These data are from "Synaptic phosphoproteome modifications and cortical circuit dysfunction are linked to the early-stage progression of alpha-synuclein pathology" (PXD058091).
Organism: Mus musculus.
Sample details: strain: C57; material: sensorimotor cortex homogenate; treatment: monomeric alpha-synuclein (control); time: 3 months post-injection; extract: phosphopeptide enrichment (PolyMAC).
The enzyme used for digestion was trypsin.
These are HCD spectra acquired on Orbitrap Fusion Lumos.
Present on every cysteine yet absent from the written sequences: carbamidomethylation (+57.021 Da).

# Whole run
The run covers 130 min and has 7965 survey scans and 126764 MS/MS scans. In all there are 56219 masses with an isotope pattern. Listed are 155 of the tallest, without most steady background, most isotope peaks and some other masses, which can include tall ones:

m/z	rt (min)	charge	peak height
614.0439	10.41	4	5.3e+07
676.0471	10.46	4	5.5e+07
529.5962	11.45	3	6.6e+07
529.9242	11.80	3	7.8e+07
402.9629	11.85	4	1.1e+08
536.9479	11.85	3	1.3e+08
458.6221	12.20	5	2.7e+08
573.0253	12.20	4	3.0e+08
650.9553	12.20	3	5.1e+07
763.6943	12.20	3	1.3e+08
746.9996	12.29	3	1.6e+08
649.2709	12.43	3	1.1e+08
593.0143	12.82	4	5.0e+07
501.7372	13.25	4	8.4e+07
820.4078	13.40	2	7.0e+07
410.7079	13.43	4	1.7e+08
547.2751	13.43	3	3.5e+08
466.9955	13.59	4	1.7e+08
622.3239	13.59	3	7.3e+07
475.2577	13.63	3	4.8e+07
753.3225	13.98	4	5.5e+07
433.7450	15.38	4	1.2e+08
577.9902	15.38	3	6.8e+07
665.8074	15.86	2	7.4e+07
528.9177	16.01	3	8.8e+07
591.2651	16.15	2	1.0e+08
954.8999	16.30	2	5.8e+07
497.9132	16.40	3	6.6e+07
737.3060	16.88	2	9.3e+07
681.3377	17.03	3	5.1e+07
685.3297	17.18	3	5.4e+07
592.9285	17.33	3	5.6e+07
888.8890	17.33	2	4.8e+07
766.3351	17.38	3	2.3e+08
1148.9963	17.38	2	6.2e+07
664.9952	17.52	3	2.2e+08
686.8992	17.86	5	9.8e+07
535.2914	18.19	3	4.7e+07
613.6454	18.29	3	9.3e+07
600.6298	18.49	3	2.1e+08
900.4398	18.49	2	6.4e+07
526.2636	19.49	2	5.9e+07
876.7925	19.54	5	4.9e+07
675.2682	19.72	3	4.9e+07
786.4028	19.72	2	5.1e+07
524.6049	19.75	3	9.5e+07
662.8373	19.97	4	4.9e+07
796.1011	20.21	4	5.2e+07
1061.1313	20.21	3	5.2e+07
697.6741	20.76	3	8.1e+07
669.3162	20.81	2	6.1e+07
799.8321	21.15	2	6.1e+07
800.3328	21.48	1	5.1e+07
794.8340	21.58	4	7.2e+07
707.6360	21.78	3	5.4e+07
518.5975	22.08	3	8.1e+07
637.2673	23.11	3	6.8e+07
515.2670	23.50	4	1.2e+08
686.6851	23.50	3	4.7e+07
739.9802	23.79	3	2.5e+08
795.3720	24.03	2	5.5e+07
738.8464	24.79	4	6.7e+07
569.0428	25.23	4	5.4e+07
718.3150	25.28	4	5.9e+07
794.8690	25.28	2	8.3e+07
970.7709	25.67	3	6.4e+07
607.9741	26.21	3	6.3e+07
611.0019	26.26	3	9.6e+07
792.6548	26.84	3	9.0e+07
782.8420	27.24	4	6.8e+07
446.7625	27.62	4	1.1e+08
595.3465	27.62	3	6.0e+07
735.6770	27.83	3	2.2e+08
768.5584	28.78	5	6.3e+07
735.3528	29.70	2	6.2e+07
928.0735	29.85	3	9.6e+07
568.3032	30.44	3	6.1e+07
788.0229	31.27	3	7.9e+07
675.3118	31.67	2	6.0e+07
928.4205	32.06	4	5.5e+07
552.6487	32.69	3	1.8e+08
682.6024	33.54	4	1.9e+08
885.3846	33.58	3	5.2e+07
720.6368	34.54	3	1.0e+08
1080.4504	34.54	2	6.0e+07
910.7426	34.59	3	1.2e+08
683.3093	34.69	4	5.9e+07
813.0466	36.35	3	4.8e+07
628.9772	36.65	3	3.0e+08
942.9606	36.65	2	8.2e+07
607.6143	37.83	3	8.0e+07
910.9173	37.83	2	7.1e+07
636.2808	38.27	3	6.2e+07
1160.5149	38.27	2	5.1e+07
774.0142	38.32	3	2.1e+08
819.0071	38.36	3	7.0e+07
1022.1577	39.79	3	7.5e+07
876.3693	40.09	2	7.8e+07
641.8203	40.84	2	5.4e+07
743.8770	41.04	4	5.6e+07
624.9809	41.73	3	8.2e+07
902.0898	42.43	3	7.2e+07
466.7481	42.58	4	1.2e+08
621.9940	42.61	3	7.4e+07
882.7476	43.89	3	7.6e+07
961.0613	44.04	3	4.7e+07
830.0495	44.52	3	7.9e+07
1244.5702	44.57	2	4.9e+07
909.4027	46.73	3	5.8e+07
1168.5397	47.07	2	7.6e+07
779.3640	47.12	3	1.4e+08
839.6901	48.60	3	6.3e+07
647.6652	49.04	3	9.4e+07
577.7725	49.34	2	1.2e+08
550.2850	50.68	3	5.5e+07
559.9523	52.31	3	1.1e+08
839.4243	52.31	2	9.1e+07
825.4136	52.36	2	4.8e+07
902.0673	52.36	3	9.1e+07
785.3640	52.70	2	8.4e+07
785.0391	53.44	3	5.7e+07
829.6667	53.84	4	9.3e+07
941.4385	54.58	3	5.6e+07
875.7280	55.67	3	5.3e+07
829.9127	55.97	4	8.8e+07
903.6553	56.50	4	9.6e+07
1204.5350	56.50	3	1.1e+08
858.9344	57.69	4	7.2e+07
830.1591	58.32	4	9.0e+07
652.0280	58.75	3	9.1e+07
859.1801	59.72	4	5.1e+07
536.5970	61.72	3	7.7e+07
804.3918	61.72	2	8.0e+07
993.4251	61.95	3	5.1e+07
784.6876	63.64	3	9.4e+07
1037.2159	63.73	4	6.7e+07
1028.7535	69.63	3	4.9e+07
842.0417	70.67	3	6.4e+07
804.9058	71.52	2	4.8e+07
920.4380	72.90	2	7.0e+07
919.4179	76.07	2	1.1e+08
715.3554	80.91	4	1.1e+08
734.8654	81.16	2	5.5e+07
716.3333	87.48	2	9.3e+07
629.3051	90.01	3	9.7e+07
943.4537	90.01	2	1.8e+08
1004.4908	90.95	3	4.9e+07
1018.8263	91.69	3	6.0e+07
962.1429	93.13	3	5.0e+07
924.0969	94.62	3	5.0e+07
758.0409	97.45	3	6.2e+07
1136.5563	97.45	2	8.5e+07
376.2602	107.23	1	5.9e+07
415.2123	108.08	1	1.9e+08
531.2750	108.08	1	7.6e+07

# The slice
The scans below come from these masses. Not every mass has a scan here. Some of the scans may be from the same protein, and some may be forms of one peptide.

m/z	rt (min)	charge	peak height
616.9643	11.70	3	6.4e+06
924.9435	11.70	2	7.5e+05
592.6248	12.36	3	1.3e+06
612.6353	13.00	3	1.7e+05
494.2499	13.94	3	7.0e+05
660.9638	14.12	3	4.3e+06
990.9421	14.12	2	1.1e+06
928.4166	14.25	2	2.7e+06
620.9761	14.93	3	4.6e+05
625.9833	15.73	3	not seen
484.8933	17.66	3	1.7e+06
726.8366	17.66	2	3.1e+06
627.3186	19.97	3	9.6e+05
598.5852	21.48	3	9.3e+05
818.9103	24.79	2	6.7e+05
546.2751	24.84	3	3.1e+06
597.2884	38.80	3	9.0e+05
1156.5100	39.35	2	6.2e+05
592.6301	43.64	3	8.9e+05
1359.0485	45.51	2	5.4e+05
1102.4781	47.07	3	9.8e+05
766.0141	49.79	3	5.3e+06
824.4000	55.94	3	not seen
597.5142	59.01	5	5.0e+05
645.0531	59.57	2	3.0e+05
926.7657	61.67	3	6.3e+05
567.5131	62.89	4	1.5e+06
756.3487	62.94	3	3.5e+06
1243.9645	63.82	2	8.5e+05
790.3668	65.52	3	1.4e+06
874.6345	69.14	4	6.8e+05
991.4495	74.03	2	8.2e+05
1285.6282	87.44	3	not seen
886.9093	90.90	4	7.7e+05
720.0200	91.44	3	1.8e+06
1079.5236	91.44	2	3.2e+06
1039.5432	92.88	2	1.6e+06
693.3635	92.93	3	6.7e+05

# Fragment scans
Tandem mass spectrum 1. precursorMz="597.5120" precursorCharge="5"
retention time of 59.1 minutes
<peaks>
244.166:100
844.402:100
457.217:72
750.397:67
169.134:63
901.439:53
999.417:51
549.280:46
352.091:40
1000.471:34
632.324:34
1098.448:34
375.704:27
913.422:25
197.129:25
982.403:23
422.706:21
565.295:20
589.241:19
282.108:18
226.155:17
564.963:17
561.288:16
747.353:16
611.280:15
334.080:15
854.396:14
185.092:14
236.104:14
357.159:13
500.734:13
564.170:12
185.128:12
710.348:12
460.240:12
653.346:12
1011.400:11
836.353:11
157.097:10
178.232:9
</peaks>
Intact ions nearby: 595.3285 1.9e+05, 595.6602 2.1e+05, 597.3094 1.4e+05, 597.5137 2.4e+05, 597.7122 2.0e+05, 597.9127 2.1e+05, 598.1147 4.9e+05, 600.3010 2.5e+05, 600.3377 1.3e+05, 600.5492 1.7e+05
Candidates, best first:
#1 LATPEDKQDIDKQYVGFATLPNQVHR (confidence 0.60)
#2 something unlisted (confidence 0.40)
Source protein: Septin-5 (Septin5, Q9Z2Q6), if the peptide is right
What each peak is:
653.346 → y5
750.397 → y6
375.704 → y6^2
185.128 → b2
549.280 → b14^3
901.439 → b16^2

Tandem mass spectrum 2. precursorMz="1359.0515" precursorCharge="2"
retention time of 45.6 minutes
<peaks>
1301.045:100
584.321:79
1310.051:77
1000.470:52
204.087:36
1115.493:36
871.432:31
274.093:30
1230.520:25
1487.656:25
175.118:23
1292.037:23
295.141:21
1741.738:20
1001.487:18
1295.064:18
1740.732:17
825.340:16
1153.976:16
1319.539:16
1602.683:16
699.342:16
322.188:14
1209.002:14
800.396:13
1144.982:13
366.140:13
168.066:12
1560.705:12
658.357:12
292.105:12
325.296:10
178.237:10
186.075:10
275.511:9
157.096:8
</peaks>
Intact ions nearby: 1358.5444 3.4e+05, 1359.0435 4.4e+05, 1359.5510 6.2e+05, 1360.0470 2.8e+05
Candidates, best first:
#1 SPQGSSES[Phospho]TSSDKEDDEATDYVFR (confidence 0.15)
#2 SPQGSSESTSS[Phospho]DKEDDEATDYVFR (confidence 0.15)
#3 SPQGSS[Phospho]ESTSSDKEDDEATDYVFR (confidence 0.15)
#4 SPQGS[Phospho]SESTSSDKEDDEATDYVFR (confidence 0.15)
#5 something unlisted (confidence 0.40)
These differ only in where the modification sits.
Source protein: Small G protein signaling modulator 1 (Sgsm1, Q8BPQ7), if the peptide is right
What each peak is (first sequence):
175.118 → y1
322.188 → y2
584.321 → y4
699.342 → y5
800.396 → y6
871.432 → y7
1000.470 → y8
1115.493 → y9
1230.520 → y10
1487.656 → y12
1602.683 → y13
1153.976 → y21-98^2
295.141 → b3-18
157.096 → a2
1310.051 → p-98^2

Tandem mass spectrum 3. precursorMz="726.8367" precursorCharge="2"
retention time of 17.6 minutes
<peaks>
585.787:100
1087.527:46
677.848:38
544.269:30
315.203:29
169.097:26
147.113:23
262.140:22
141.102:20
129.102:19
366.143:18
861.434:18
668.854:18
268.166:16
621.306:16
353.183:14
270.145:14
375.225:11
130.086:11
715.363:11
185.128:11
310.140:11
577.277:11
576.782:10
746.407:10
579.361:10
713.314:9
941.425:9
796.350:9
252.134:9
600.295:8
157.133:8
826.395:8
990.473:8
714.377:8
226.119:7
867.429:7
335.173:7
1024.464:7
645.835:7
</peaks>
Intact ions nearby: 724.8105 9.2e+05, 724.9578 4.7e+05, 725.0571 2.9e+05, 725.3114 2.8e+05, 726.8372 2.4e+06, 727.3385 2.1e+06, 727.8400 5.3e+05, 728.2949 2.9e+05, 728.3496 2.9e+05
Candidates, best first:
#1 LAT[Phospho]PEDKQDIDK (confidence 0.99)
Source protein: Septin-5 (Septin5, Q9Z2Q6)
What each peak is:
147.113 → y1
262.140 → y2
375.225 → y3
746.407 → y6
861.434 → y7
990.473 → y8
1087.527 → y9
544.269 → y9^2
185.128 → b2
366.143 → b3
129.102 → y1-18
130.086 → y1-17
600.295 → y5-18
585.787 → y10-98^2
621.306 → y11-98^2
268.166 → b3-98
157.133 → a2
677.848 → p-98^2
713.314 → int PEDKQD

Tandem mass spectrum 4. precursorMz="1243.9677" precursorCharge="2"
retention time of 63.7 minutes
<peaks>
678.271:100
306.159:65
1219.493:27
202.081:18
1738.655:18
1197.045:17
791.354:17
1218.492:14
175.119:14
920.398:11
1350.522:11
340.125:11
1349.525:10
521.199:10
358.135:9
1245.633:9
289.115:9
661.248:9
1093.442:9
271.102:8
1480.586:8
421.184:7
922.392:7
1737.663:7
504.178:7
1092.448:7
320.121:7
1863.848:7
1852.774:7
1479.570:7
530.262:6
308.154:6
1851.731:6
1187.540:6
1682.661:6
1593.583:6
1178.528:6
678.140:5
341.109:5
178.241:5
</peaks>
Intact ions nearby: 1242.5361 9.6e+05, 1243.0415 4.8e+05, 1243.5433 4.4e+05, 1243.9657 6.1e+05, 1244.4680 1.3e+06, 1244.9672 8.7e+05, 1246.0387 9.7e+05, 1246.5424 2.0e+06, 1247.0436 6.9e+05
Candidates, best first:
#1 SNSSYLGSDEMGS[Phospho]GDELPCDMR (confidence 0.99)
Source protein: Phosphatidylinositol 3,4,5-trisphosphate-dependent Rac exchanger 1 protein (Prex1, Q69ZK0)
What each peak is:
175.119 → y1
306.159 → y2
421.184 → y3
678.271 → y5
791.354 → y6
920.398 → y7
1092.448 → y9
202.081 → b2
289.115 → b3
661.248 → y5-17
1218.492 → y11-98
1349.525 → y12-98
1593.583 → y14-98
1737.663 → y16-98
271.102 → b3-18
358.135 → b4-18
521.199 → b5-18
1093.442 → y9 isotope
1350.522 → y12-98 isotope

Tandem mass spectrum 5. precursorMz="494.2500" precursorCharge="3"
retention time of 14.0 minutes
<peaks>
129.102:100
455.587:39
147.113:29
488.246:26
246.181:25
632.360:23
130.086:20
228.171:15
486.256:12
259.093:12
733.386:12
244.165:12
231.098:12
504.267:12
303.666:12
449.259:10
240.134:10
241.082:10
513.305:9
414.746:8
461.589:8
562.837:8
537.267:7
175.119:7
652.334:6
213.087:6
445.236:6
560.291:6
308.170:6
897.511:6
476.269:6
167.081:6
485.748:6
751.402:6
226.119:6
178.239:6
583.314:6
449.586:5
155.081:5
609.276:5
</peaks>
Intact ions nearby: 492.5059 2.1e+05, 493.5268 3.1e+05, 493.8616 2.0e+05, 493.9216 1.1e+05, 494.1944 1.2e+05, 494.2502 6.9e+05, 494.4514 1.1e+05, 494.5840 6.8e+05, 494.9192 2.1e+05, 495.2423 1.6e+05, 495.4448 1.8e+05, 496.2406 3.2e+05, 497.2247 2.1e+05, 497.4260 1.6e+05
Candidates, best first:
#1 EEVKS[Phospho]PVKEEVK (confidence 0.99)
Source protein: Neurofilament heavy polypeptide (Nefh, P19246)
What each peak is:
147.113 → y1
246.181 → y2
504.267 → y4
632.360 → y5
414.746 → y7^2
259.093 → b2
486.256 → b4
129.102 → y1-18
130.086 → y1-17
228.171 → y2-18
308.170 → y5-17^2
897.511 → y8-98
449.259 → y8-98^2
513.305 → y9-98^2
562.837 → y10-98^2
241.082 → b2-18
652.334 → b6-98
751.402 → b7-98
609.276 → b10-18^2
231.098 → a2
461.589 → p-98^3
488.246 → p-18^3

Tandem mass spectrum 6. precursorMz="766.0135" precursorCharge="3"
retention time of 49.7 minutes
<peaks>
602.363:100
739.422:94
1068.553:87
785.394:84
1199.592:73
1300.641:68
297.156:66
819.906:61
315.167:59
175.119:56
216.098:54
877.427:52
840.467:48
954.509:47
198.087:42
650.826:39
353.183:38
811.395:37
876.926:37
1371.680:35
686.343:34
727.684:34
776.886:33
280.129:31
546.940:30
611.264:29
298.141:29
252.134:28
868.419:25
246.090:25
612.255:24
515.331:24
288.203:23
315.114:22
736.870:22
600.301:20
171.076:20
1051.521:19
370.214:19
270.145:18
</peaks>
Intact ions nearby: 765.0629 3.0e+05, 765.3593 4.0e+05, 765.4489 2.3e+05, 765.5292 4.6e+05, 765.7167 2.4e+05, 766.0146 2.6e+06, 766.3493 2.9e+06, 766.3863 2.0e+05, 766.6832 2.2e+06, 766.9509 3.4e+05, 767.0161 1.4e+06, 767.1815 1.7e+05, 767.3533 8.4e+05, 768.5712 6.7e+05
Candidates, best first:
#1 QSVMNS[Phospho]PTATMNNTHSNILR (confidence 0.99)
Source protein: Glutamate receptor ionotropic, NMDA 2B (Grin2b, Q01097)
What each peak is:
175.119 → y1
288.203 → y2
515.331 → y4
602.363 → y5
739.422 → y6
370.214 → y6^2
840.467 → y7
954.509 → y8
1068.553 → y9
1199.592 → y10
600.301 → y10^2
1300.641 → y11
650.826 → y11^2
1371.680 → y12
686.343 → y12^2
736.870 → y13^2
785.394 → y14^2
216.098 → b2
315.167 → b3
1051.521 → y9-17
776.886 → y14-17^2
819.906 → y15-98^2
876.926 → y16-98^2
198.087 → b2-18
297.156 → b3-18
298.141 → b3-17
246.090 → int MN
252.134 → int PTA-18
270.145 → int PTA
877.427 → y16-98^2 isotope

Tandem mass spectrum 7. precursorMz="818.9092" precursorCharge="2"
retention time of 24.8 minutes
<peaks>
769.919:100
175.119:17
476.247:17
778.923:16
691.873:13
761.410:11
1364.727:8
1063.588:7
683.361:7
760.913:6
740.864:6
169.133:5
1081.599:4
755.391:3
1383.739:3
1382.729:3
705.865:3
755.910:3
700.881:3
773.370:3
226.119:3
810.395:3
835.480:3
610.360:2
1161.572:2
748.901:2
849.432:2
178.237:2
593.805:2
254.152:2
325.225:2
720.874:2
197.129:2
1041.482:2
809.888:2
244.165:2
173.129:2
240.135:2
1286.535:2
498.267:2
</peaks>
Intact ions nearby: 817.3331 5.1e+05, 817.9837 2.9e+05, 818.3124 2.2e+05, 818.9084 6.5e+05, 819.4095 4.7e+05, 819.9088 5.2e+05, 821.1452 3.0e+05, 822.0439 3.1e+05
Candidates, best first:
#1 GVPVKERS[Phospho]LDSVDR (confidence 0.99)
Source protein: Disks large-associated protein 3 (Dlgap3, Q6PFD5)
What each peak is:
175.119 → y1
476.247 → y4
740.864 → y12^2
254.152 → b3
610.360 → b6
1161.572 → b10
773.370 → y7-98
593.805 → y10-98^2
1382.729 → y12-98
691.873 → y12-98^2
835.480 → b8-98
1063.588 → b10-98
1364.727 → b13-98
769.919 → p-98^2
810.395 → p-17^2
169.133 → int VP-28
197.129 → int VP
325.225 → int PVK
1383.739 → y12-98 isotope

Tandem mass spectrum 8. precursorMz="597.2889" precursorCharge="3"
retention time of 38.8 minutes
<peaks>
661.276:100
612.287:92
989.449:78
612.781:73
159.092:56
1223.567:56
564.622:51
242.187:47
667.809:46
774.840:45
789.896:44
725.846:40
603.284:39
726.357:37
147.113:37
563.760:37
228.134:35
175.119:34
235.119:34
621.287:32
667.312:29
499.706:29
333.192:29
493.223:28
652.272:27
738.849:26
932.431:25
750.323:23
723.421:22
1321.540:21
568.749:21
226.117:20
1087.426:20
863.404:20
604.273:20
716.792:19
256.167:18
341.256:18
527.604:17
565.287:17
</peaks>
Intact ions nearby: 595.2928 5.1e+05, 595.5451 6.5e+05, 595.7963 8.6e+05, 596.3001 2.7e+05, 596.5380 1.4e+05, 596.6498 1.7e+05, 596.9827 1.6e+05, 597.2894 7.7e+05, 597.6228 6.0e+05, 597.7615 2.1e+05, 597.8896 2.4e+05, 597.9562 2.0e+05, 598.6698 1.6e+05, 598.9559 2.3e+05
Candidates, best first:
#1 LKVQPHGS[Phospho]LEQCWK (confidence 0.99)
Source protein: Histamine H3 receptor (Hrh3, P58406)
What each peak is:
147.113 → y1
333.192 → y2
493.223 → y3
621.287 → y4
750.323 → y5
863.404 → y6
1087.426 → y8
1321.540 → y10
661.276 → y10^2
774.840 → y12^2
242.187 → b2
341.256 → b3
932.431 → y7-98
989.449 → y8-98
563.760 → y9-98^2
1223.567 → y10-98
612.287 → y10-98^2
652.272 → y10-18^2
716.792 → y11-17^2
725.846 → y12-98^2
789.896 → y13-98^2
564.622 → p-98^3
226.117 → int QP
228.134 → int VQ
235.119 → int PH
159.092 → imm(W)

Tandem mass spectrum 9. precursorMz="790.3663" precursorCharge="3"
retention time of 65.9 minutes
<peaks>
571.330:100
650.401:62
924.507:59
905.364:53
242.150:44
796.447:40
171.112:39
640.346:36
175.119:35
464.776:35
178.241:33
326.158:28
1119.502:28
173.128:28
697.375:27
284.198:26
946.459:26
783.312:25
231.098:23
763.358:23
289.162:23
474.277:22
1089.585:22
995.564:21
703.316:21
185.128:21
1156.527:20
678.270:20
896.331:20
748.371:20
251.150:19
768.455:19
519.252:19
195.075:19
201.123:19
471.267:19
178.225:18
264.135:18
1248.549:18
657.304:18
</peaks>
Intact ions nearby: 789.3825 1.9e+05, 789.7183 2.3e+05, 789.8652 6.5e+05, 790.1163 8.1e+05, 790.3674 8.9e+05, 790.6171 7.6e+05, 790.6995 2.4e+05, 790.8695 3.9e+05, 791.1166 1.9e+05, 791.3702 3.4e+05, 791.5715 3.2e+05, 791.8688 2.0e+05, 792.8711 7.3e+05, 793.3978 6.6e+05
Candidates, best first:
#1 WRPSIGVQVETISDS[Phospho]DTENR (confidence 0.65)
#2 WRPSIGVQVETIS[Phospho]DSDTENR (confidence 0.30)
These differ only in where the modification sits.
Source protein: Disks large-associated protein 3 (Dlgap3, Q6PFD5)
What each peak is (first sequence):
175.119 → y1
289.162 → y2
519.252 → y4
264.135 → b4^2
697.375 → b6
796.447 → b7
924.507 → b8
905.364 → y8-98
1119.502 → y10-98
1248.549 → y11-98
326.158 → b2-17
768.455 → a7

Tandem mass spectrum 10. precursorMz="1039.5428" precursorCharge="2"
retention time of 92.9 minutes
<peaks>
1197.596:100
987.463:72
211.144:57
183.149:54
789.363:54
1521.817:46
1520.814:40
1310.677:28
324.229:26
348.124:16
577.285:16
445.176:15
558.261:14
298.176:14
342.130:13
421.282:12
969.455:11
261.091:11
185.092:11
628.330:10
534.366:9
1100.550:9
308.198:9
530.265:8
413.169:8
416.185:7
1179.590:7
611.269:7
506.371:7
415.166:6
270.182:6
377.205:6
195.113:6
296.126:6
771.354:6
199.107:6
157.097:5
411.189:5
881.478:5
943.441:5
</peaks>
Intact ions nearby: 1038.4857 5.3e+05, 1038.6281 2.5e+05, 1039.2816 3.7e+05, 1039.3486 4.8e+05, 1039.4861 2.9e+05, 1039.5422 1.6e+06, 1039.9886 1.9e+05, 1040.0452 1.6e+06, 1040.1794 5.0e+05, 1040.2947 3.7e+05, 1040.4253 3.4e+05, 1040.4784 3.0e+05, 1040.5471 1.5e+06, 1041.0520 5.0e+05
Candidates, best first:
#1 MESPIPILPLPTPDAETEK (confidence 0.99)
Source protein: Septin-5 (Septin5, Q9Z2Q6)
What each peak is:
377.205 → y3
577.285 → y5
789.363 → y7
987.463 → y9
1100.550 → y10
1197.596 → y11
1310.677 → y12
1520.814 → y14
261.091 → b2
348.124 → b3
445.176 → b4
558.261 → b5
881.478 → b8
771.354 → y7-18
969.455 → y9-18
1179.590 → y11-18
530.265 → a5
157.097 → int SP-28
183.149 → int PI-28
185.092 → int SP
199.107 → int PT
211.144 → int PI
298.176 → int SPI
308.198 → int PIP
324.229 → int IPI
411.189 → int PTPD
413.169 → int PDAE
421.282 → int PIPI
534.366 → int PIPIL
611.269 → int PTPDAE
1521.817 → y14 isotope

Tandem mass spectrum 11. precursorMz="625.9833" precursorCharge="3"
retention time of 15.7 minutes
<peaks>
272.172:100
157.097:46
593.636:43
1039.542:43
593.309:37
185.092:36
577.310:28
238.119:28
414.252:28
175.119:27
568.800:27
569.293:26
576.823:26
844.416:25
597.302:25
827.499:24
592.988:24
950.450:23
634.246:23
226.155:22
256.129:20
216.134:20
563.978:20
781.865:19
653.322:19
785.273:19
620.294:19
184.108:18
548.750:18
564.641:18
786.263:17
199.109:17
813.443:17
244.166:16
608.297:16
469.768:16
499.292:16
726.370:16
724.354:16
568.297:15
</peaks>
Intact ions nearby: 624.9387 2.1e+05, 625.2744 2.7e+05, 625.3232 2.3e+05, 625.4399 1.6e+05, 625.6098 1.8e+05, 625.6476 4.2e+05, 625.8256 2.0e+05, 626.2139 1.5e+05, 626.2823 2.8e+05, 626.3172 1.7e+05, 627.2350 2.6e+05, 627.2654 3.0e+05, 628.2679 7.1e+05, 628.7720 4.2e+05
Candidates, best first:
#1 SPAEAKS[Phospho]PAEPKSPATVK with an M+1 precursor (confidence 0.60)
#2 something unlisted (confidence 0.40)
Source protein: Neurofilament heavy polypeptide (Nefh, P19246), if the peptide is right
What each peak is:
827.499 → y8
414.252 → y8^2
185.092 → b2
256.129 → b3
469.768 → y9-18^2
238.119 → b3-18
653.322 → b7-98
950.450 → b10-98
157.097 → a2
592.988 → p-98^3

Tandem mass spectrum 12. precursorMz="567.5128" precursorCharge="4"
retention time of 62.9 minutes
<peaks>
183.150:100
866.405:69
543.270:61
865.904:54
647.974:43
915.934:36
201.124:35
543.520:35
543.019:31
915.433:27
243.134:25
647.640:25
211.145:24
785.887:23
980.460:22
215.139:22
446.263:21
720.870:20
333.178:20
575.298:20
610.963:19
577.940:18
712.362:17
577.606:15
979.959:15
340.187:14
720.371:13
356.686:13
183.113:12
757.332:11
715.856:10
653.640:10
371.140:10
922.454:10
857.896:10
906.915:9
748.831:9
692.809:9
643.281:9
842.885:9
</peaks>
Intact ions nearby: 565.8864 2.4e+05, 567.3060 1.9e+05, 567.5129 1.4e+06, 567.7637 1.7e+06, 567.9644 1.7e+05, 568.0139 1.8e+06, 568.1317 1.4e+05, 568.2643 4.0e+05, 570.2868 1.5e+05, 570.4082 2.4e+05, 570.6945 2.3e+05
Candidates, best first:
#1 PIEVCMYREPS[Phospho]LHEIGEK (confidence 0.90)
Source protein: Fibroblast growth factor 12 (Fgf12, P61329)
What each peak is:
333.178 → y3
446.263 → y4
575.298 → y5
712.362 → y6
356.686 → y6^2
643.281 → y15^3
211.145 → b2
340.187 → b3
720.371 → y12-98^2
785.887 → y13-98^2
865.904 → y14-98^2
915.433 → y15-98^2
979.959 → y16-98^2
183.150 → a2
543.019 → p-98^4
215.139 → int IE-28
243.134 → int IE
757.332 → int PS[Phospho]LHEI
543.270 → p-98^4 isotope
543.520 → p-98^4 2nd isotope
720.870 → y12-98^2 isotope
866.405 → y14-98^2 isotope
915.934 → y15-98^2 isotope
980.460 → y16-98^2 isotope

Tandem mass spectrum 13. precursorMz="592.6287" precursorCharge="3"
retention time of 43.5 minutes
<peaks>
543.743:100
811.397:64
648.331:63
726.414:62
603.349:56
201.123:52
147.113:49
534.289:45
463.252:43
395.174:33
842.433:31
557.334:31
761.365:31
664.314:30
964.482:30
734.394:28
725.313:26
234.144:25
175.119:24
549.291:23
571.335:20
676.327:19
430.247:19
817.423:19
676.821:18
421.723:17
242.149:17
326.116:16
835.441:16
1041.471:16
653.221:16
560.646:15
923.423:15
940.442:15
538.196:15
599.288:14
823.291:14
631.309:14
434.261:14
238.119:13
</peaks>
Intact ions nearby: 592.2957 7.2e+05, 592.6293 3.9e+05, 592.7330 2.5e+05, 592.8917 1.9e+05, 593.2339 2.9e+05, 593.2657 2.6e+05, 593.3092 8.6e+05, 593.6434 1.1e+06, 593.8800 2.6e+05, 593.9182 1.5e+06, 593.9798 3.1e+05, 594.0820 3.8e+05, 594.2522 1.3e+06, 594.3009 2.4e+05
Candidates, best first:
#1 KFVEVMTEYNATQSK with an M+1 precursor (confidence 0.90)
Source protein: Syntaxin-1B (Stx1b, P61264)
What each peak is:
147.113 → y1
234.144 → y2
463.252 → y4
534.289 → y5
648.331 → y6
811.397 → y7
940.442 → y8
603.349 → b5
734.394 → b6
835.441 → b7
964.482 → b8
631.309 → y6-17
923.423 → y8-17
817.423 → b7-18

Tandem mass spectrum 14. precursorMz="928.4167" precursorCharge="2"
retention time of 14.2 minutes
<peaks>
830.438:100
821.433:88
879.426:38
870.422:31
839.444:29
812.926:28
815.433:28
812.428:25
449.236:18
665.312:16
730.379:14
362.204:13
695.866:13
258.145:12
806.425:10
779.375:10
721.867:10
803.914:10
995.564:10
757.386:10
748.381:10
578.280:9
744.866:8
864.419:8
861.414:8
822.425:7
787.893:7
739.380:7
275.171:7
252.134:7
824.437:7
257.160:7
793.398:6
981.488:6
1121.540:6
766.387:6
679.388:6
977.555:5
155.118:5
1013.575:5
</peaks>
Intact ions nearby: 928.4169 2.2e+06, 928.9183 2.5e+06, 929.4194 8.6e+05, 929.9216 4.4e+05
Candidates, best first:
#1 LSS[Phospho]LRAS[Phospho]TSKSESSQK (confidence 0.65)
#2 LS[Phospho]SLRAS[Phospho]TSKSESSQK (confidence 0.20)
#3 something unlisted (confidence 0.15)
These differ only in where the modification sits.
Source protein: Small ribosomal subunit protein eS6 (Rps6, P62754)
What each peak is (first sequence):
275.171 → y2
362.204 → y3
449.236 → y4
578.280 → y5
665.312 → y6
981.488 → y9
744.866 → y13^2
257.160 → y2-18
258.145 → y2-17
1121.540 → y11-98
695.866 → y13-98^2
779.375 → y14-98^2
879.426 → p-98^2

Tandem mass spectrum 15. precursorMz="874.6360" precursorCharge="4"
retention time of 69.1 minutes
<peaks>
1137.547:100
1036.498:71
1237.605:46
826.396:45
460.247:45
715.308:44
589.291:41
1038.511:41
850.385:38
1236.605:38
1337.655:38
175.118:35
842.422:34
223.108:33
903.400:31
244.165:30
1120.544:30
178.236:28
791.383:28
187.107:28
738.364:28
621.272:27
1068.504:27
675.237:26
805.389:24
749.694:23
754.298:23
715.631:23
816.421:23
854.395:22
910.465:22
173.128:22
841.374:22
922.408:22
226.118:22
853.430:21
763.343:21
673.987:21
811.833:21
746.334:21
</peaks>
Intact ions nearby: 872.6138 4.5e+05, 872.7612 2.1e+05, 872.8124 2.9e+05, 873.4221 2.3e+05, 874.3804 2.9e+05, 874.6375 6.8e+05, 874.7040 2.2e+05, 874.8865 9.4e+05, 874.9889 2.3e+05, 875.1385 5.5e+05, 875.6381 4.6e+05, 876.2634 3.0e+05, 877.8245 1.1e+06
Candidates, best first:
#1 YSGHDDLIRS[Phospho]DVS[Phospho]DISTHTVTYGNIEGNAAK (confidence 0.55)
#2 YSGHDDLIRS[Phospho]DVSDIS[Phospho]THTVTYGNIEGNAAK (confidence 0.15)
#3 YS[Phospho]GHDDLIRSDVS[Phospho]DISTHTVTYGNIEGNAAK (confidence 0.05)
#4 something unlisted (confidence 0.25)
These differ only in where the modification sits.
Source protein: Glutamate receptor ionotropic, NMDA 2B (Grin2b, Q01097), if the peptide is right
What each peak is (first sequence):
460.247 → y5
589.291 → y6
816.421 → y8
1036.498 → y10
1137.547 → y11
1236.605 → y12
1337.655 → y13
903.400 → y24^3
675.237 → b6
621.272 → b11-98^2
754.298 → b13-98^2
811.833 → b14-98^2
223.108 → a2
1237.605 → y12 isotope

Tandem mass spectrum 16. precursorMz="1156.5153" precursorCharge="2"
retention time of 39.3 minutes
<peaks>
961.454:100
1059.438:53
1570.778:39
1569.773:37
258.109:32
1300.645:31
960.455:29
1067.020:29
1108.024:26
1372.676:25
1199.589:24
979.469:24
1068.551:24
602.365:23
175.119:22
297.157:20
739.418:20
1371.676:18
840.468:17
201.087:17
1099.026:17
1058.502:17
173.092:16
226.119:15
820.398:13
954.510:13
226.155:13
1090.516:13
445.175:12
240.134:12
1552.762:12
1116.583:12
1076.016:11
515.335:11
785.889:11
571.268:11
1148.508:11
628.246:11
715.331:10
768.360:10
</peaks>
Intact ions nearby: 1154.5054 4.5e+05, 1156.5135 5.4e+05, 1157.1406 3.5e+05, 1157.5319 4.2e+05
Compared with scan 6, the neutral mass is about 16.00 Da heavier. Recurring here: scan 6's y5, y6, y7, y8, y9, y10, y11 and y12.
Candidates, best first:
#1 QSVM[Oxidation]NS[Phospho]PTATMNNTHSNILR (confidence 0.90)
#2 QS[Phospho]VM[Oxidation]NSPTATMNNTHSNILR (confidence 0.05)
These differ only in where the modification sits.
Source protein: Glutamate receptor ionotropic, NMDA 2B (Grin2b, Q01097)
What each peak is (first sequence):
175.119 → y1
515.335 → y4
602.365 → y5
739.418 → y6
840.468 → y7
954.510 → y8
1068.551 → y9
1199.589 → y10
1300.645 → y11
1371.676 → y12
1569.773 → y14
1552.762 → y14-17
297.157 → b3-18
445.175 → b4-17
1372.676 → y12 isotope
1570.778 → y14 isotope

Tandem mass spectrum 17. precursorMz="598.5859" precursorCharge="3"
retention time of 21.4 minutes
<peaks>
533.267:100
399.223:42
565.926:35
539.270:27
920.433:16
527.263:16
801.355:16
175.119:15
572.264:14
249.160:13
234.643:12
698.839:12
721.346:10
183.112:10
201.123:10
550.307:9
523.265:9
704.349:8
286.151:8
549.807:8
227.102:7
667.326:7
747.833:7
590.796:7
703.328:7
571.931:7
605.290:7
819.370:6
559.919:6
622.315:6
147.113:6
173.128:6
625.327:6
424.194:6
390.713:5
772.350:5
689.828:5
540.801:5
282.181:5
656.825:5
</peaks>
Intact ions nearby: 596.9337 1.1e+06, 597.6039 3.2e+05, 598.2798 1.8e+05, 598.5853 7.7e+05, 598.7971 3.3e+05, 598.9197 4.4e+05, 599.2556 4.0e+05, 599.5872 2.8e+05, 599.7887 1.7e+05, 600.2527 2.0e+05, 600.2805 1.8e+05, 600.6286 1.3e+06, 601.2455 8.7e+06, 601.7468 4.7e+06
Candidates, best first:
#1 RES[Phospho]S[Phospho]VYDISEHRR (confidence 0.70)
#2 RES[Phospho]SVY[Phospho]DISEHRR (confidence 0.10)
#3 RESS[Phospho]VY[Phospho]DISEHRR (confidence 0.10)
#4 something unlisted (confidence 0.10)
These differ only in where the modification sits.
Source protein: Glutamate receptor ionotropic, NMDA 2B (Grin2b, Q01097)
What each peak is (first sequence):
175.119 → y1
234.643 → y3^2
399.223 → y6^2
286.151 → b2
667.326 → y5-17
390.713 → y6-17^2
622.315 → y10-98^2
565.926 → p-98^3

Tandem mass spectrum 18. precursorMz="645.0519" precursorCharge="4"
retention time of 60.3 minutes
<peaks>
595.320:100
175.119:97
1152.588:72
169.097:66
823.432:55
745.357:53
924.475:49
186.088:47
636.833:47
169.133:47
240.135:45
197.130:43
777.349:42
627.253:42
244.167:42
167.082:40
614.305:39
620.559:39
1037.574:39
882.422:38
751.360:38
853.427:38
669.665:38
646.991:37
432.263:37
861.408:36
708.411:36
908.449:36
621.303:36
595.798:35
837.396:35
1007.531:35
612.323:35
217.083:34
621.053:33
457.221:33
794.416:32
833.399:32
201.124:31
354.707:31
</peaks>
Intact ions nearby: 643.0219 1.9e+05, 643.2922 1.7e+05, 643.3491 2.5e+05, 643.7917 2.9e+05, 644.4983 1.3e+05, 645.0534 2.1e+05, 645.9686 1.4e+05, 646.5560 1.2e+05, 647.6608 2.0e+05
Candidates, best first:
#1 TKENS[Phospho]PHWEHVDLTDIYKER (confidence 0.75)
#2 T[Phospho]KENSPHWEHVDLTDIYKER (confidence 0.15)
These differ only in where the modification sits.
Source protein: Glutamate receptor ionotropic, NMDA 2B (Grin2b, Q01097)
What each peak is (first sequence):
175.119 → y1
432.263 → y3
595.320 → y4
708.411 → y5
354.707 → y5^2
823.432 → y6
924.475 → y7
1037.574 → y8
1152.588 → y9
614.305 → y14^3
620.559 → p-98^4

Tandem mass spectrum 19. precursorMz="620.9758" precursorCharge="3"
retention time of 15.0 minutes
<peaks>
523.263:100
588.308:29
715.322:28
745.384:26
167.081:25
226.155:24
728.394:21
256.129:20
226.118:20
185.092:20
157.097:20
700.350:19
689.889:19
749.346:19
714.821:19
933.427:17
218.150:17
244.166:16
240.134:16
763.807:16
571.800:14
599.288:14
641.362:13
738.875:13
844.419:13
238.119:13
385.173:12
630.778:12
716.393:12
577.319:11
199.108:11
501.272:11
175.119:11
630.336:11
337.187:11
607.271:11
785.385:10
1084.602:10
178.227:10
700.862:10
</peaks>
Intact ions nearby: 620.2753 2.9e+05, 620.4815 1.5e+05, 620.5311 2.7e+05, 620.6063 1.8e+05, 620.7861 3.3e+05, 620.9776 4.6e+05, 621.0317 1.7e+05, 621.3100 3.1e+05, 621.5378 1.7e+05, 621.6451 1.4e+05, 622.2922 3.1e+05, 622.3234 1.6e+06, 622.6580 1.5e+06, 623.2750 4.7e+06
Candidates, best first:
#1 SPAEPKS[Phospho]PATVKSPGEAK (confidence 0.98)
Source protein: Neurofilament heavy polypeptide (Nefh, P19246)
What each peak is:
218.150 → y2
501.272 → y5
716.393 → y7
1084.602 → y11
738.875 → y14^2
185.092 → b2
256.129 → b3
385.173 → b4
577.319 → y12-98^2
641.362 → y13-98^2
689.889 → y14-98^2
167.081 → b2-18
238.119 → b3-18
749.346 → b15-17^2
157.097 → a2

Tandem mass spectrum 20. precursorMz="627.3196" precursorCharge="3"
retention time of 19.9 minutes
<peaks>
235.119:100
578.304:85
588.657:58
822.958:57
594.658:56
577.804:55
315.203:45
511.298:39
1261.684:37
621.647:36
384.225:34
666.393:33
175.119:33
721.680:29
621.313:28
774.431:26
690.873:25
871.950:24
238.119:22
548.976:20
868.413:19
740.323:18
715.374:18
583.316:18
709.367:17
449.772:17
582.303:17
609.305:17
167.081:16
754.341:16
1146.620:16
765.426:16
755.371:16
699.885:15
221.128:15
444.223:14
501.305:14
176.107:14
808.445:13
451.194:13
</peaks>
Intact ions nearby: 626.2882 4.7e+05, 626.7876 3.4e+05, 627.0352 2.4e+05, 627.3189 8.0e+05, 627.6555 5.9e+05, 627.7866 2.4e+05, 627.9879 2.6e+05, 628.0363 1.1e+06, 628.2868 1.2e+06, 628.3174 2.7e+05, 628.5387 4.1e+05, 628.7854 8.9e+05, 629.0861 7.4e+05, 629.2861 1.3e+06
Candidates, best first:
#1 HPTDIRPPEQVKS[Phospho]PAK (confidence 0.90)
Source protein: Neurofilament heavy polypeptide (Nefh, P19246)
What each peak is:
315.203 → y3
709.367 → y6
715.374 → y12^2
871.950 → y15^2
235.119 → b2
451.194 → b4
699.885 → b12^2
384.225 → y4-98
666.393 → y12-98^2
774.431 → y14-98^2
822.958 → y15-98^2
690.873 → b12-18^2
594.658 → p-98^3
621.313 → p-18^3
621.647 → p-17^3
583.316 → int PTDIR

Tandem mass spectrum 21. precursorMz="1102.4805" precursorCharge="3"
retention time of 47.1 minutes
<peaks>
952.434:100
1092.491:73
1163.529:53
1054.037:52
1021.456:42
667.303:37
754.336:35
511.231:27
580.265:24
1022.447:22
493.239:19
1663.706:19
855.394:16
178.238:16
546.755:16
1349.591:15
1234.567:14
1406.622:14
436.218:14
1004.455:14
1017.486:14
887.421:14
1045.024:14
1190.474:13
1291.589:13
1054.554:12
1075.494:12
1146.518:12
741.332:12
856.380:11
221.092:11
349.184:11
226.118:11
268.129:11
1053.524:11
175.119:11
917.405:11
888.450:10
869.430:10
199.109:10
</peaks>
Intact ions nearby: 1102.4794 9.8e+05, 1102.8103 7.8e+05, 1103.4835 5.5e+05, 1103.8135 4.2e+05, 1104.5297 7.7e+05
Candidates, best first:
#1 YGVGEAGPGVETGEAGLGGGSGGGAAAS[Phospho]PTSSSGSSSR (confidence 0.90)
Source protein: Histamine H3 receptor (Hrh3, P58406)
What each peak is:
175.119 → y1
349.184 → y3
436.218 → y4
493.239 → y5
580.265 → y6
667.303 → y7
754.336 → y8
855.394 → y9
952.434 → y10
1190.474 → y12
221.092 → b2
887.421 → b10
1021.456 → y11-98
511.231 → y11-98^2
1092.491 → y12-98
546.755 → y12-98^2
1163.529 → y13-98
1234.567 → y14-98
1291.589 → y15-98
869.430 → b10-18
199.109 → int PT
226.118 → int AGP

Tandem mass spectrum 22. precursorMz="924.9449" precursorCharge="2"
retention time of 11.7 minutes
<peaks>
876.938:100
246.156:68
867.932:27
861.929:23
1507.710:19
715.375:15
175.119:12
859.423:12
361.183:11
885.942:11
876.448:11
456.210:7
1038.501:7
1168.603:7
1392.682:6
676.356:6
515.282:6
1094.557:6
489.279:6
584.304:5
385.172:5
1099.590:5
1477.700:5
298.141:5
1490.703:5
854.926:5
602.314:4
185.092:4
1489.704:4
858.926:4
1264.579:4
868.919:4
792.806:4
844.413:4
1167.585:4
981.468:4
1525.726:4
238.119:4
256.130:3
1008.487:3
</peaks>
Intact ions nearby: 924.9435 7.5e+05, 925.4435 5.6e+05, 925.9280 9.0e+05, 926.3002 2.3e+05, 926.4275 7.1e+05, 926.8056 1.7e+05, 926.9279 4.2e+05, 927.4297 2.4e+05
Candidates, best first:
#1 SPAEAKS[Phospho]PAEAKSPAEAK (confidence 0.90)
Source protein: Neurofilament heavy polypeptide (Nefh, P19246)
What each peak is:
515.282 → y5
602.314 → y6
185.092 → b2
256.130 → b3
385.172 → b4
456.210 → b5
584.304 → b6
238.119 → b3-18

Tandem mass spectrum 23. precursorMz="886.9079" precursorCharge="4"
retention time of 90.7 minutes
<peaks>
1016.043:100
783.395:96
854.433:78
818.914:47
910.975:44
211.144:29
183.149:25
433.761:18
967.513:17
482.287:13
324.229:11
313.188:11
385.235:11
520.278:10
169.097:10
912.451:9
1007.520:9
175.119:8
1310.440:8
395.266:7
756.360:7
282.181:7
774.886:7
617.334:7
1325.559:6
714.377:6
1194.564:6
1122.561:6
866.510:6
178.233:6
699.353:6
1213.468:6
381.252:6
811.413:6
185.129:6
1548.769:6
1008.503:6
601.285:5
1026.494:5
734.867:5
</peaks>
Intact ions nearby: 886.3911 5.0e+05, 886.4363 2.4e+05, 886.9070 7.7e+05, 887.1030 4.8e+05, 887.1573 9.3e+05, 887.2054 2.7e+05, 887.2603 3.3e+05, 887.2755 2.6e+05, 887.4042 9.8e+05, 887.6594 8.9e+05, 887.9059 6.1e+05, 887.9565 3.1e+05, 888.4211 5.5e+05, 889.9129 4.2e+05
Candidates, best first:
#1 AIQAGCS[Phospho]QDDDCLPLLAAPASVSGRPGSSFNFR (confidence 0.90)
Source protein: Disks large-associated protein 3 (Dlgap3, Q6PFD5)
What each peak is:
175.119 → y1
699.353 → y13^2
734.867 → y14^2
783.395 → y15^2
818.914 → y16^2
854.433 → y17^2
910.975 → y18^2
967.513 → y19^2
1016.043 → y20^2
185.129 → b2
313.188 → b3
1194.564 → y11-17
1548.769 → y15-17
774.886 → y15-17^2
169.097 → int AP
183.149 → int LP-28
211.144 → int LP
324.229 → int LPL
395.266 → int PLLA

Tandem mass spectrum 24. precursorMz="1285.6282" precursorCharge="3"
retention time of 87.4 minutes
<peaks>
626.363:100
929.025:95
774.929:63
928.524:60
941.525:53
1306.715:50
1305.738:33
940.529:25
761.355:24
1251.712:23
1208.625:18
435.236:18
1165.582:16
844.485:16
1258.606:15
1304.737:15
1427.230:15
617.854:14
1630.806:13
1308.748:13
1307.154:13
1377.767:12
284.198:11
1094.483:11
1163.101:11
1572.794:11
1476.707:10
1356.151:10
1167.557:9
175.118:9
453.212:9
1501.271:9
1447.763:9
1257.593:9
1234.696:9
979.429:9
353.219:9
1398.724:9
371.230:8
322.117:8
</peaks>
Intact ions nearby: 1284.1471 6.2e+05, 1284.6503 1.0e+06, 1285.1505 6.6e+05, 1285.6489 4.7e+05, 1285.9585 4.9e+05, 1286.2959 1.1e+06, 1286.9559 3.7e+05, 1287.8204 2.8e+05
Candidates, best first:
#1 GLLSQNGSFGPSPVSGGECS[Phospho]PPLPAEPPGRPLSATLSR with an M+1 precursor (confidence 0.25)
#2 GLLSQNGSFGPS[Phospho]PVSGGECSPPLPAEPPGRPLSATLSR with an M+1 precursor (confidence 0.20)
#3 GLLSQNGSFGPSPVS[Phospho]GGECSPPLPAEPPGRPLSATLSR with an M+1 precursor (confidence 0.10)
#4 GLLSQNGS[Phospho]FGPSPVSGGECSPPLPAEPPGRPLSATLSR with an M+1 precursor (confidence 0.05)
#5 something unlisted (confidence 0.40)
These differ only in where the modification sits.
Source protein: Transport and Golgi organization protein 1 homolog (Mia3, Q8BI84), if the peptide is right
What each peak is (first sequence):
175.118 → y1
844.485 → y8
1251.712 → y12
626.363 → y12^2
774.929 → y15^2
928.524 → y18^2
284.198 → b3
371.230 → b4
1234.696 → y12-17
617.854 → y12-17^2
353.219 → b4-18
929.025 → y18^2 isotope

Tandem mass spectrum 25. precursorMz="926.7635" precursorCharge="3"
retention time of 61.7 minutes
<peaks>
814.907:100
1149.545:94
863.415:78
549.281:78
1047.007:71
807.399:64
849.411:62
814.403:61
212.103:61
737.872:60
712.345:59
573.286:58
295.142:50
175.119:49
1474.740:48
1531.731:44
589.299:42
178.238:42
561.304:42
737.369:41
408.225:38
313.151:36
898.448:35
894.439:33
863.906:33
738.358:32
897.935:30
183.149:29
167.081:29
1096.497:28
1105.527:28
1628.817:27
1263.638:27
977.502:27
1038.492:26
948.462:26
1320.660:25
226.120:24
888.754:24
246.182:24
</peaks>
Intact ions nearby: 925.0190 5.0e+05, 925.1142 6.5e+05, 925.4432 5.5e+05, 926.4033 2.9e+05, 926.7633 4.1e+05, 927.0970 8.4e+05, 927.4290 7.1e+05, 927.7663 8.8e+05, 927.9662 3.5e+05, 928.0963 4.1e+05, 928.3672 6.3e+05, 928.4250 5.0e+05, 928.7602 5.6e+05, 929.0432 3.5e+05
Candidates, best first:
#1 LPNTYPNS[Phospho]PSPGPGGLGGSVHYATMAR (confidence 0.45)
#2 LPNTYPNSPS[Phospho]PGPGGLGGSVHYATMAR (confidence 0.45)
#3 something unlisted (confidence 0.10)
These differ only in where the modification sits.
Source protein: Dedicator of cytokinesis protein 7 (Dock7, Q8R1A4)
What each peak is (first sequence):
175.119 → y1
549.281 → y5
712.345 → y6
849.411 → y7
948.462 → y8
1149.545 → y11
737.369 → y15^2
814.403 → y17^2
589.299 → b5
897.935 → y19-17^2
408.225 → b4-18
183.149 → a2
561.304 → a5
212.103 → int GPG
295.142 → int PNT-18
313.151 → int PNT
737.872 → y15^2 isotope
814.907 → y17^2 isotope

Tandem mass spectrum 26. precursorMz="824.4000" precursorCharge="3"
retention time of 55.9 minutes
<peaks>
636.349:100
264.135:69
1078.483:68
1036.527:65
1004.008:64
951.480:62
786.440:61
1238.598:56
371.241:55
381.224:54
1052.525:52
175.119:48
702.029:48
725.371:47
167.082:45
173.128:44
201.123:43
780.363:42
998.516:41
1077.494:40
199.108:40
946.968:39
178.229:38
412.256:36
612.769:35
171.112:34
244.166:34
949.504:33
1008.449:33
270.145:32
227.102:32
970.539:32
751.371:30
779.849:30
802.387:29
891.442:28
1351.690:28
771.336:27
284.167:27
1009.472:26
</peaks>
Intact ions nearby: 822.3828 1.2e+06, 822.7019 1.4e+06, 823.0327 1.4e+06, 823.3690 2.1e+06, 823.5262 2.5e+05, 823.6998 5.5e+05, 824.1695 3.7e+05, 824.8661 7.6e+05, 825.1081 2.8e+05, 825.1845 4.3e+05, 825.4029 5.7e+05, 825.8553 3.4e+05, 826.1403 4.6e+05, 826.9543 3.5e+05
Candidates, best first:
#1 SLS[Phospho]PPQSQSKLSDSYSNTLPVR (confidence 0.95)
Source protein: BAR/IMD domain-containing adapter protein 2 (Baiap2, Q8BKX1)
What each peak is:
175.119 → y1
371.241 → y3
786.440 → y7
949.504 → y8
1036.527 → y9
1238.598 → y11
1351.690 → y12
891.442 → y16^2
1004.008 → y18^2
1052.525 → y19^2
702.029 → y19^3
201.123 → b2
946.968 → y17-17^2
270.145 → b3-98
173.128 → a2

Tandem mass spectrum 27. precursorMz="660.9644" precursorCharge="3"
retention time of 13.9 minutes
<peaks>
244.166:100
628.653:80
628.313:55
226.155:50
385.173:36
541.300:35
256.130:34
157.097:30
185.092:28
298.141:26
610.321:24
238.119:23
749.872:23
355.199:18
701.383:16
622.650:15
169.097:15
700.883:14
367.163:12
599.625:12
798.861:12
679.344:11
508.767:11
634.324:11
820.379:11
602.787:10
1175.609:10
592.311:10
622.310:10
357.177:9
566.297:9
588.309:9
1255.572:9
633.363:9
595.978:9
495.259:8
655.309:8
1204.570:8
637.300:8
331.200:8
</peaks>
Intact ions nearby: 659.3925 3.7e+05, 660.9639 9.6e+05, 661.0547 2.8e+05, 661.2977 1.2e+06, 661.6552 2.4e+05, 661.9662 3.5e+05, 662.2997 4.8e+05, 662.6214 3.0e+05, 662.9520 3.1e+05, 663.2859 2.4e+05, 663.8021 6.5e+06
Candidates, best first:
#1 SPAEPKS[Phospho]PAEAKS[Phospho]PAEPK (confidence 0.90)
Source protein: Neurofilament heavy polypeptide (Nefh, P19246)
What each peak is:
244.166 → y2
541.300 → y5
1204.570 → y11
602.787 → y11^2
798.861 → y14^2
185.092 → b2
256.130 → b3
385.173 → b4
610.321 → b6
637.300 → b12^2
226.155 → y2-18
355.199 → y3-18
749.872 → y14-98^2
238.119 → b3-18
367.163 → b4-18
592.311 → b6-18
679.344 → b7-98
1175.609 → b12-98
1255.572 → b12-18
588.309 → b12-98^2
820.379 → b16-98^2
157.097 → a2
357.177 → a4
169.097 → int PA
298.141 → int PAE

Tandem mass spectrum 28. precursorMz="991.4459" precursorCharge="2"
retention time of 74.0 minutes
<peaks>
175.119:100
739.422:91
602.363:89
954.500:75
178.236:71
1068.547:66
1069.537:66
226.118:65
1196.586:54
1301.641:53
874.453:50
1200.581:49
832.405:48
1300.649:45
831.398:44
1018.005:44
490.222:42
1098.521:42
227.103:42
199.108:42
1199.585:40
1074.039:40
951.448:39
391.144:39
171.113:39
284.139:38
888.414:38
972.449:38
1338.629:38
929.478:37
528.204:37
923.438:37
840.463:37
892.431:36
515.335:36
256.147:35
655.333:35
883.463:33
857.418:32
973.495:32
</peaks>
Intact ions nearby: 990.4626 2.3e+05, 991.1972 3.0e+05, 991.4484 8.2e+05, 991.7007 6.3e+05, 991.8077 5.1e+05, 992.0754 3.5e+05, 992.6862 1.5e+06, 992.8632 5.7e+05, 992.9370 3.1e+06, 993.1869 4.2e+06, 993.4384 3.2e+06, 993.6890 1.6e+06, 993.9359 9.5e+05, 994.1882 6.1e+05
Compared with scan 6, the neutral mass is about 314.14 Da lighter. Recurring here: that scan's y4, y5, y6, y7, y8, y9, y10 and y11.
Candidates, best first:
#1 MNS[Phospho]PTATMNNTHSNILR (confidence 0.80)
#2 MNSPT[Phospho]ATMNNTHSNILR (confidence 0.05)
These differ only in where the modification sits.
Source protein: Glutamate receptor ionotropic, NMDA 2B (Grin2b, Q01097)
What each peak is (first sequence):
175.119 → y1
515.335 → y4
602.363 → y5
739.422 → y6
840.463 → y7
954.500 → y8
1068.547 → y9
1199.585 → y10
1300.649 → y11
1200.581 → y10 isotope
1301.641 → y11 isotope

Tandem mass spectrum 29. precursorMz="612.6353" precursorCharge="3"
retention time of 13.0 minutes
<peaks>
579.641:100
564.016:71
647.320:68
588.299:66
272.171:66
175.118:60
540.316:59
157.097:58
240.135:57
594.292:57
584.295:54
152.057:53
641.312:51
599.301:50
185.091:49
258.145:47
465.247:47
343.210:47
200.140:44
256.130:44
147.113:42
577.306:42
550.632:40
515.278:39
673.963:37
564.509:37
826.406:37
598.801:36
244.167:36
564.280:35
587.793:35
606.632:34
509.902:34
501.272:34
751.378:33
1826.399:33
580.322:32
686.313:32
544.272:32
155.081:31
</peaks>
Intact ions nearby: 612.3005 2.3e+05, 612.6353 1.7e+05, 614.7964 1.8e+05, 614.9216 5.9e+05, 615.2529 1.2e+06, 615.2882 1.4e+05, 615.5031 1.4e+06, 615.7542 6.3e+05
Candidates, best first:
#1 SPAEAKS[Phospho]PATVKSPGEAK with an M+1 precursor (confidence 0.45)
#2 SPAEAKSPAT[Phospho]VKSPGEAK with an M+1 precursor (confidence 0.20)
#3 something unlisted (confidence 0.35)
These differ only in where the modification sits.
Source protein: Neurofilament heavy polypeptide (Nefh, P19246), if the peptide is right
What each peak is (first sequence):
147.113 → y1
501.272 → y5
588.299 → y6
185.091 → b2
256.130 → b3
584.295 → b6
200.140 → y2-18
577.306 → y12-98^2
157.097 → a2
579.641 → p-98^3
606.632 → p-17^3

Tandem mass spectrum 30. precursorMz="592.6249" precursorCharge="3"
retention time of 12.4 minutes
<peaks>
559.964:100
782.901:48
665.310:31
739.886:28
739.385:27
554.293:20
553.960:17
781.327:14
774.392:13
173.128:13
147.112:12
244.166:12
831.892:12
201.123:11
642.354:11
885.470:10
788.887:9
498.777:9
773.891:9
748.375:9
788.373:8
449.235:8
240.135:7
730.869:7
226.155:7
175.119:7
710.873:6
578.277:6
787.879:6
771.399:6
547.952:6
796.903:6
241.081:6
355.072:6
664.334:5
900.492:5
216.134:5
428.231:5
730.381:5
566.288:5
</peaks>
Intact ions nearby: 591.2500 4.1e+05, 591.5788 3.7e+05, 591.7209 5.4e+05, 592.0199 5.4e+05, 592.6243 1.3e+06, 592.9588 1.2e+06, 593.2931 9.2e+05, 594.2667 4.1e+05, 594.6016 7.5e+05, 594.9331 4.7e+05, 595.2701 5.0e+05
Candidates, best first:
#1 LSSLRASTS[Phospho]KSESSQK (confidence 0.30)
#2 LSSLRAS[Phospho]TSKSESSQK (confidence 0.25)
#3 LSSLRAST[Phospho]SKSESSQK (confidence 0.20)
#4 LSS[Phospho]LRASTSKSESSQK (confidence 0.10)
These differ only in where the modification sits.
Source protein: Small ribosomal subunit protein eS6 (Rps6, P62754)
What each peak is (first sequence):
147.112 → y1
449.235 → y4
578.277 → y5
665.310 → y6
788.373 → y14^2
831.892 → y15^2
201.123 → b2
739.385 → y14-98^2
782.901 → y15-98^2
885.470 → b9-98
173.128 → a2
559.964 → p-98^3
216.134 → int KS
739.886 → y14-98^2 isotope

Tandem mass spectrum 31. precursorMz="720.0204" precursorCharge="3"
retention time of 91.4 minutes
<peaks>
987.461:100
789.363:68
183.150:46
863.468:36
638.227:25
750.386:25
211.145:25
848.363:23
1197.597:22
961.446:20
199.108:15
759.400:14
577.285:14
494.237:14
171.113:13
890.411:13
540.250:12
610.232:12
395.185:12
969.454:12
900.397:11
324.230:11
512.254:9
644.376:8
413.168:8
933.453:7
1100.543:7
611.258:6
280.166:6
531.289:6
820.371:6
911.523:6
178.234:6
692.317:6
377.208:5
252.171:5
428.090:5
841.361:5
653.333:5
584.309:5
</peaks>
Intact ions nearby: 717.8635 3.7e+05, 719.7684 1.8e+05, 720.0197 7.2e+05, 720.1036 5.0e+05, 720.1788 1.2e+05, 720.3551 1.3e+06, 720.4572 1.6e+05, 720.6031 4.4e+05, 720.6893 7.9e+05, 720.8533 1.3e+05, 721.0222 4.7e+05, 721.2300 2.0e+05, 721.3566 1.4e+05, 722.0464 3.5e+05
Compared with scan 10, this peptide measures about 79.97 Da heavier. Shared peaks include scan 10's y3, y5, y7, y9, y10 and y11. Shifted by that mass: that scan's b3 to 428.090, b5 to 638.227, b8 to 961.446.
Candidates, best first:
#1 MES[Phospho]PIPILPLPTPDAETEK (confidence 0.99)
Source protein: Septin-5 (Septin5, Q9Z2Q6)
What each peak is:
377.208 → y3
577.285 → y5
692.317 → y6
789.363 → y7
395.185 → y7^2
890.411 → y8
987.461 → y9
494.237 → y9^2
1100.543 → y10
1197.597 → y11
428.090 → b3
638.227 → b5
848.363 → b7
961.446 → b8
969.454 → y9-18
540.250 → b5-98
750.386 → b7-98
863.468 → b8-98
610.232 → a5
820.371 → a7
933.453 → a8
171.113 → int PT-28
183.150 → int PI-28
199.108 → int PT
211.145 → int PI
324.230 → int IPI
413.168 → int PDAE

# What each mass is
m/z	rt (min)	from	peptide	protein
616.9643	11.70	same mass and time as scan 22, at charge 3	SPAEAKS[Phospho]PAEAKSPAEAK	Nefh
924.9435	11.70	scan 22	SPAEAKS[Phospho]PAEAKSPAEAK	Nefh
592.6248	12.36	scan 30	LSSLRASTS[Phospho]KSESSQK (site uncertain)	Rps6
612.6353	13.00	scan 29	SPAEAKS[Phospho]PATVKSPGEAK with an M+1 precursor (only a guess)	Nefh, if the peptide is right
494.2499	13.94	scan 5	EEVKS[Phospho]PVKEEVK	Nefh
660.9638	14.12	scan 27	SPAEPKS[Phospho]PAEAKS[Phospho]PAEPK	Nefh
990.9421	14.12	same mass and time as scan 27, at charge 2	SPAEPKS[Phospho]PAEAKS[Phospho]PAEPK	Nefh
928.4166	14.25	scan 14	LSS[Phospho]LRAS[Phospho]TSKSESSQK (site uncertain)	Rps6
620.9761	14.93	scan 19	SPAEPKS[Phospho]PATVKSPGEAK	Nefh
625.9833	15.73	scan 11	SPAEAKS[Phospho]PAEPKSPATVK with an M+1 precursor (uncertain)	Nefh, if the peptide is right
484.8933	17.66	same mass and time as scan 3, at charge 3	LAT[Phospho]PEDKQDIDK	Septin5
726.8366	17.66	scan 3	LAT[Phospho]PEDKQDIDK	Septin5
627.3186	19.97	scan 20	HPTDIRPPEQVKS[Phospho]PAK	Nefh
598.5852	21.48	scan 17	RES[Phospho]S[Phospho]VYDISEHRR (site uncertain)	Grin2b
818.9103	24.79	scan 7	GVPVKERS[Phospho]LDSVDR	Dlgap3
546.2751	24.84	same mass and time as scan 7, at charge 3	GVPVKERS[Phospho]LDSVDR	Dlgap3
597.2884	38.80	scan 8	LKVQPHGS[Phospho]LEQCWK	Hrh3
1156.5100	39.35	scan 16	QSVM[Oxidation]NS[Phospho]PTATMNNTHSNILR (site uncertain)	Grin2b
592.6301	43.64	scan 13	KFVEVMTEYNATQSK with an M+1 precursor	Stx1b
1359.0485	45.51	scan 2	SPQGSSES[Phospho]TSSDKEDDEATDYVFR (only a guess)	Sgsm1, if the peptide is right
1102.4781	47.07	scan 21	YGVGEAGPGVETGEAGLGGGSGGGAAAS[Phospho]PTSSSGSSSR	Hrh3
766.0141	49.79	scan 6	QSVMNS[Phospho]PTATMNNTHSNILR	Grin2b
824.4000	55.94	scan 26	SLS[Phospho]PPQSQSKLSDSYSNTLPVR	Baiap2
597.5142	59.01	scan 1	LATPEDKQDIDKQYVGFATLPNQVHR (uncertain)	Septin5, if the peptide is right
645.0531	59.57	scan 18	TKENS[Phospho]PHWEHVDLTDIYKER (site uncertain)	Grin2b
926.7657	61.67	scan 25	LPNTYPNS[Phospho]PSPGPGGLGGSVHYATMAR (site uncertain)	Dock7
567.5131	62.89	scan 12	PIEVCMYREPS[Phospho]LHEIGEK	Fgf12
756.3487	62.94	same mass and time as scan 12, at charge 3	PIEVCMYREPS[Phospho]LHEIGEK	Fgf12
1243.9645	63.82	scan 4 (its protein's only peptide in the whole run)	SNSSYLGSDEMGS[Phospho]GDELPCDMR	Prex1 (rests on one peptide)
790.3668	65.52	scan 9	WRPSIGVQVETISDS[Phospho]DTENR (site uncertain)	Dlgap3
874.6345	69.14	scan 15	YSGHDDLIRS[Phospho]DVS[Phospho]DISTHTVTYGNIEGNAAK (uncertain)	Grin2b, if the peptide is right
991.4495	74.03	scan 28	MNS[Phospho]PTATMNNTHSNILR (site uncertain)	Grin2b
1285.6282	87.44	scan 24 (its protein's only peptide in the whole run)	GLLSQNGSFGPSPVSGGECS[Phospho]PPLPAEPPGRPLSATLSR with an M+1 precursor (only a guess)	Mia3, if the peptide is right (rests on one peptide)
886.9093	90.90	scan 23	AIQAGCS[Phospho]QDDDCLPLLAAPASVSGRPGSSFNFR	Dlgap3
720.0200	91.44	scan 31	MES[Phospho]PIPILPLPTPDAETEK	Septin5
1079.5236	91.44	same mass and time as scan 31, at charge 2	MES[Phospho]PIPILPLPTPDAETEK	Septin5
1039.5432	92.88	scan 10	MESPIPILPLPTPDAETEK	Septin5
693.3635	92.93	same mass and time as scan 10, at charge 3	MESPIPILPLPTPDAETEK	Septin5

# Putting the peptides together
- Scans 3, 10 and 31: 2 peptides of Septin-5 (Septin5, Q9Z2Q6). These scans cover residues 11-22 and 325-343 of its 369 residues. Scan 1 may belong here too.
- Scans 5, 19, 20, 22 and 27: 5 peptides of Neurofilament heavy polypeptide (Nefh, P19246). These scans cover residues 565-594, 601-618, 847-862 and 884-895 of its 1090 residues. Scans 11 and 29 may belong here too.
- Scans 6, 16, 17, 18 and 28: 4 peptides of Glutamate receptor ionotropic, NMDA 2B (Grin2b, Q01097). These scans cover residues 881-900, 927-939 and 1139-1158 of its 1482 residues. Scan 15 may belong here too.
- Scans 7, 9 and 23: 3 peptides of Disks large-associated protein 3 (Dlgap3, Q6PFD5). These scans cover residues 504-536, 629-648 and 923-936 of its 977 residues.
- Scans 8 and 21: 2 peptides of Histamine H3 receptor (Hrh3, P58406). These scans cover residues 275-312 and 432-445 of its 445 residues.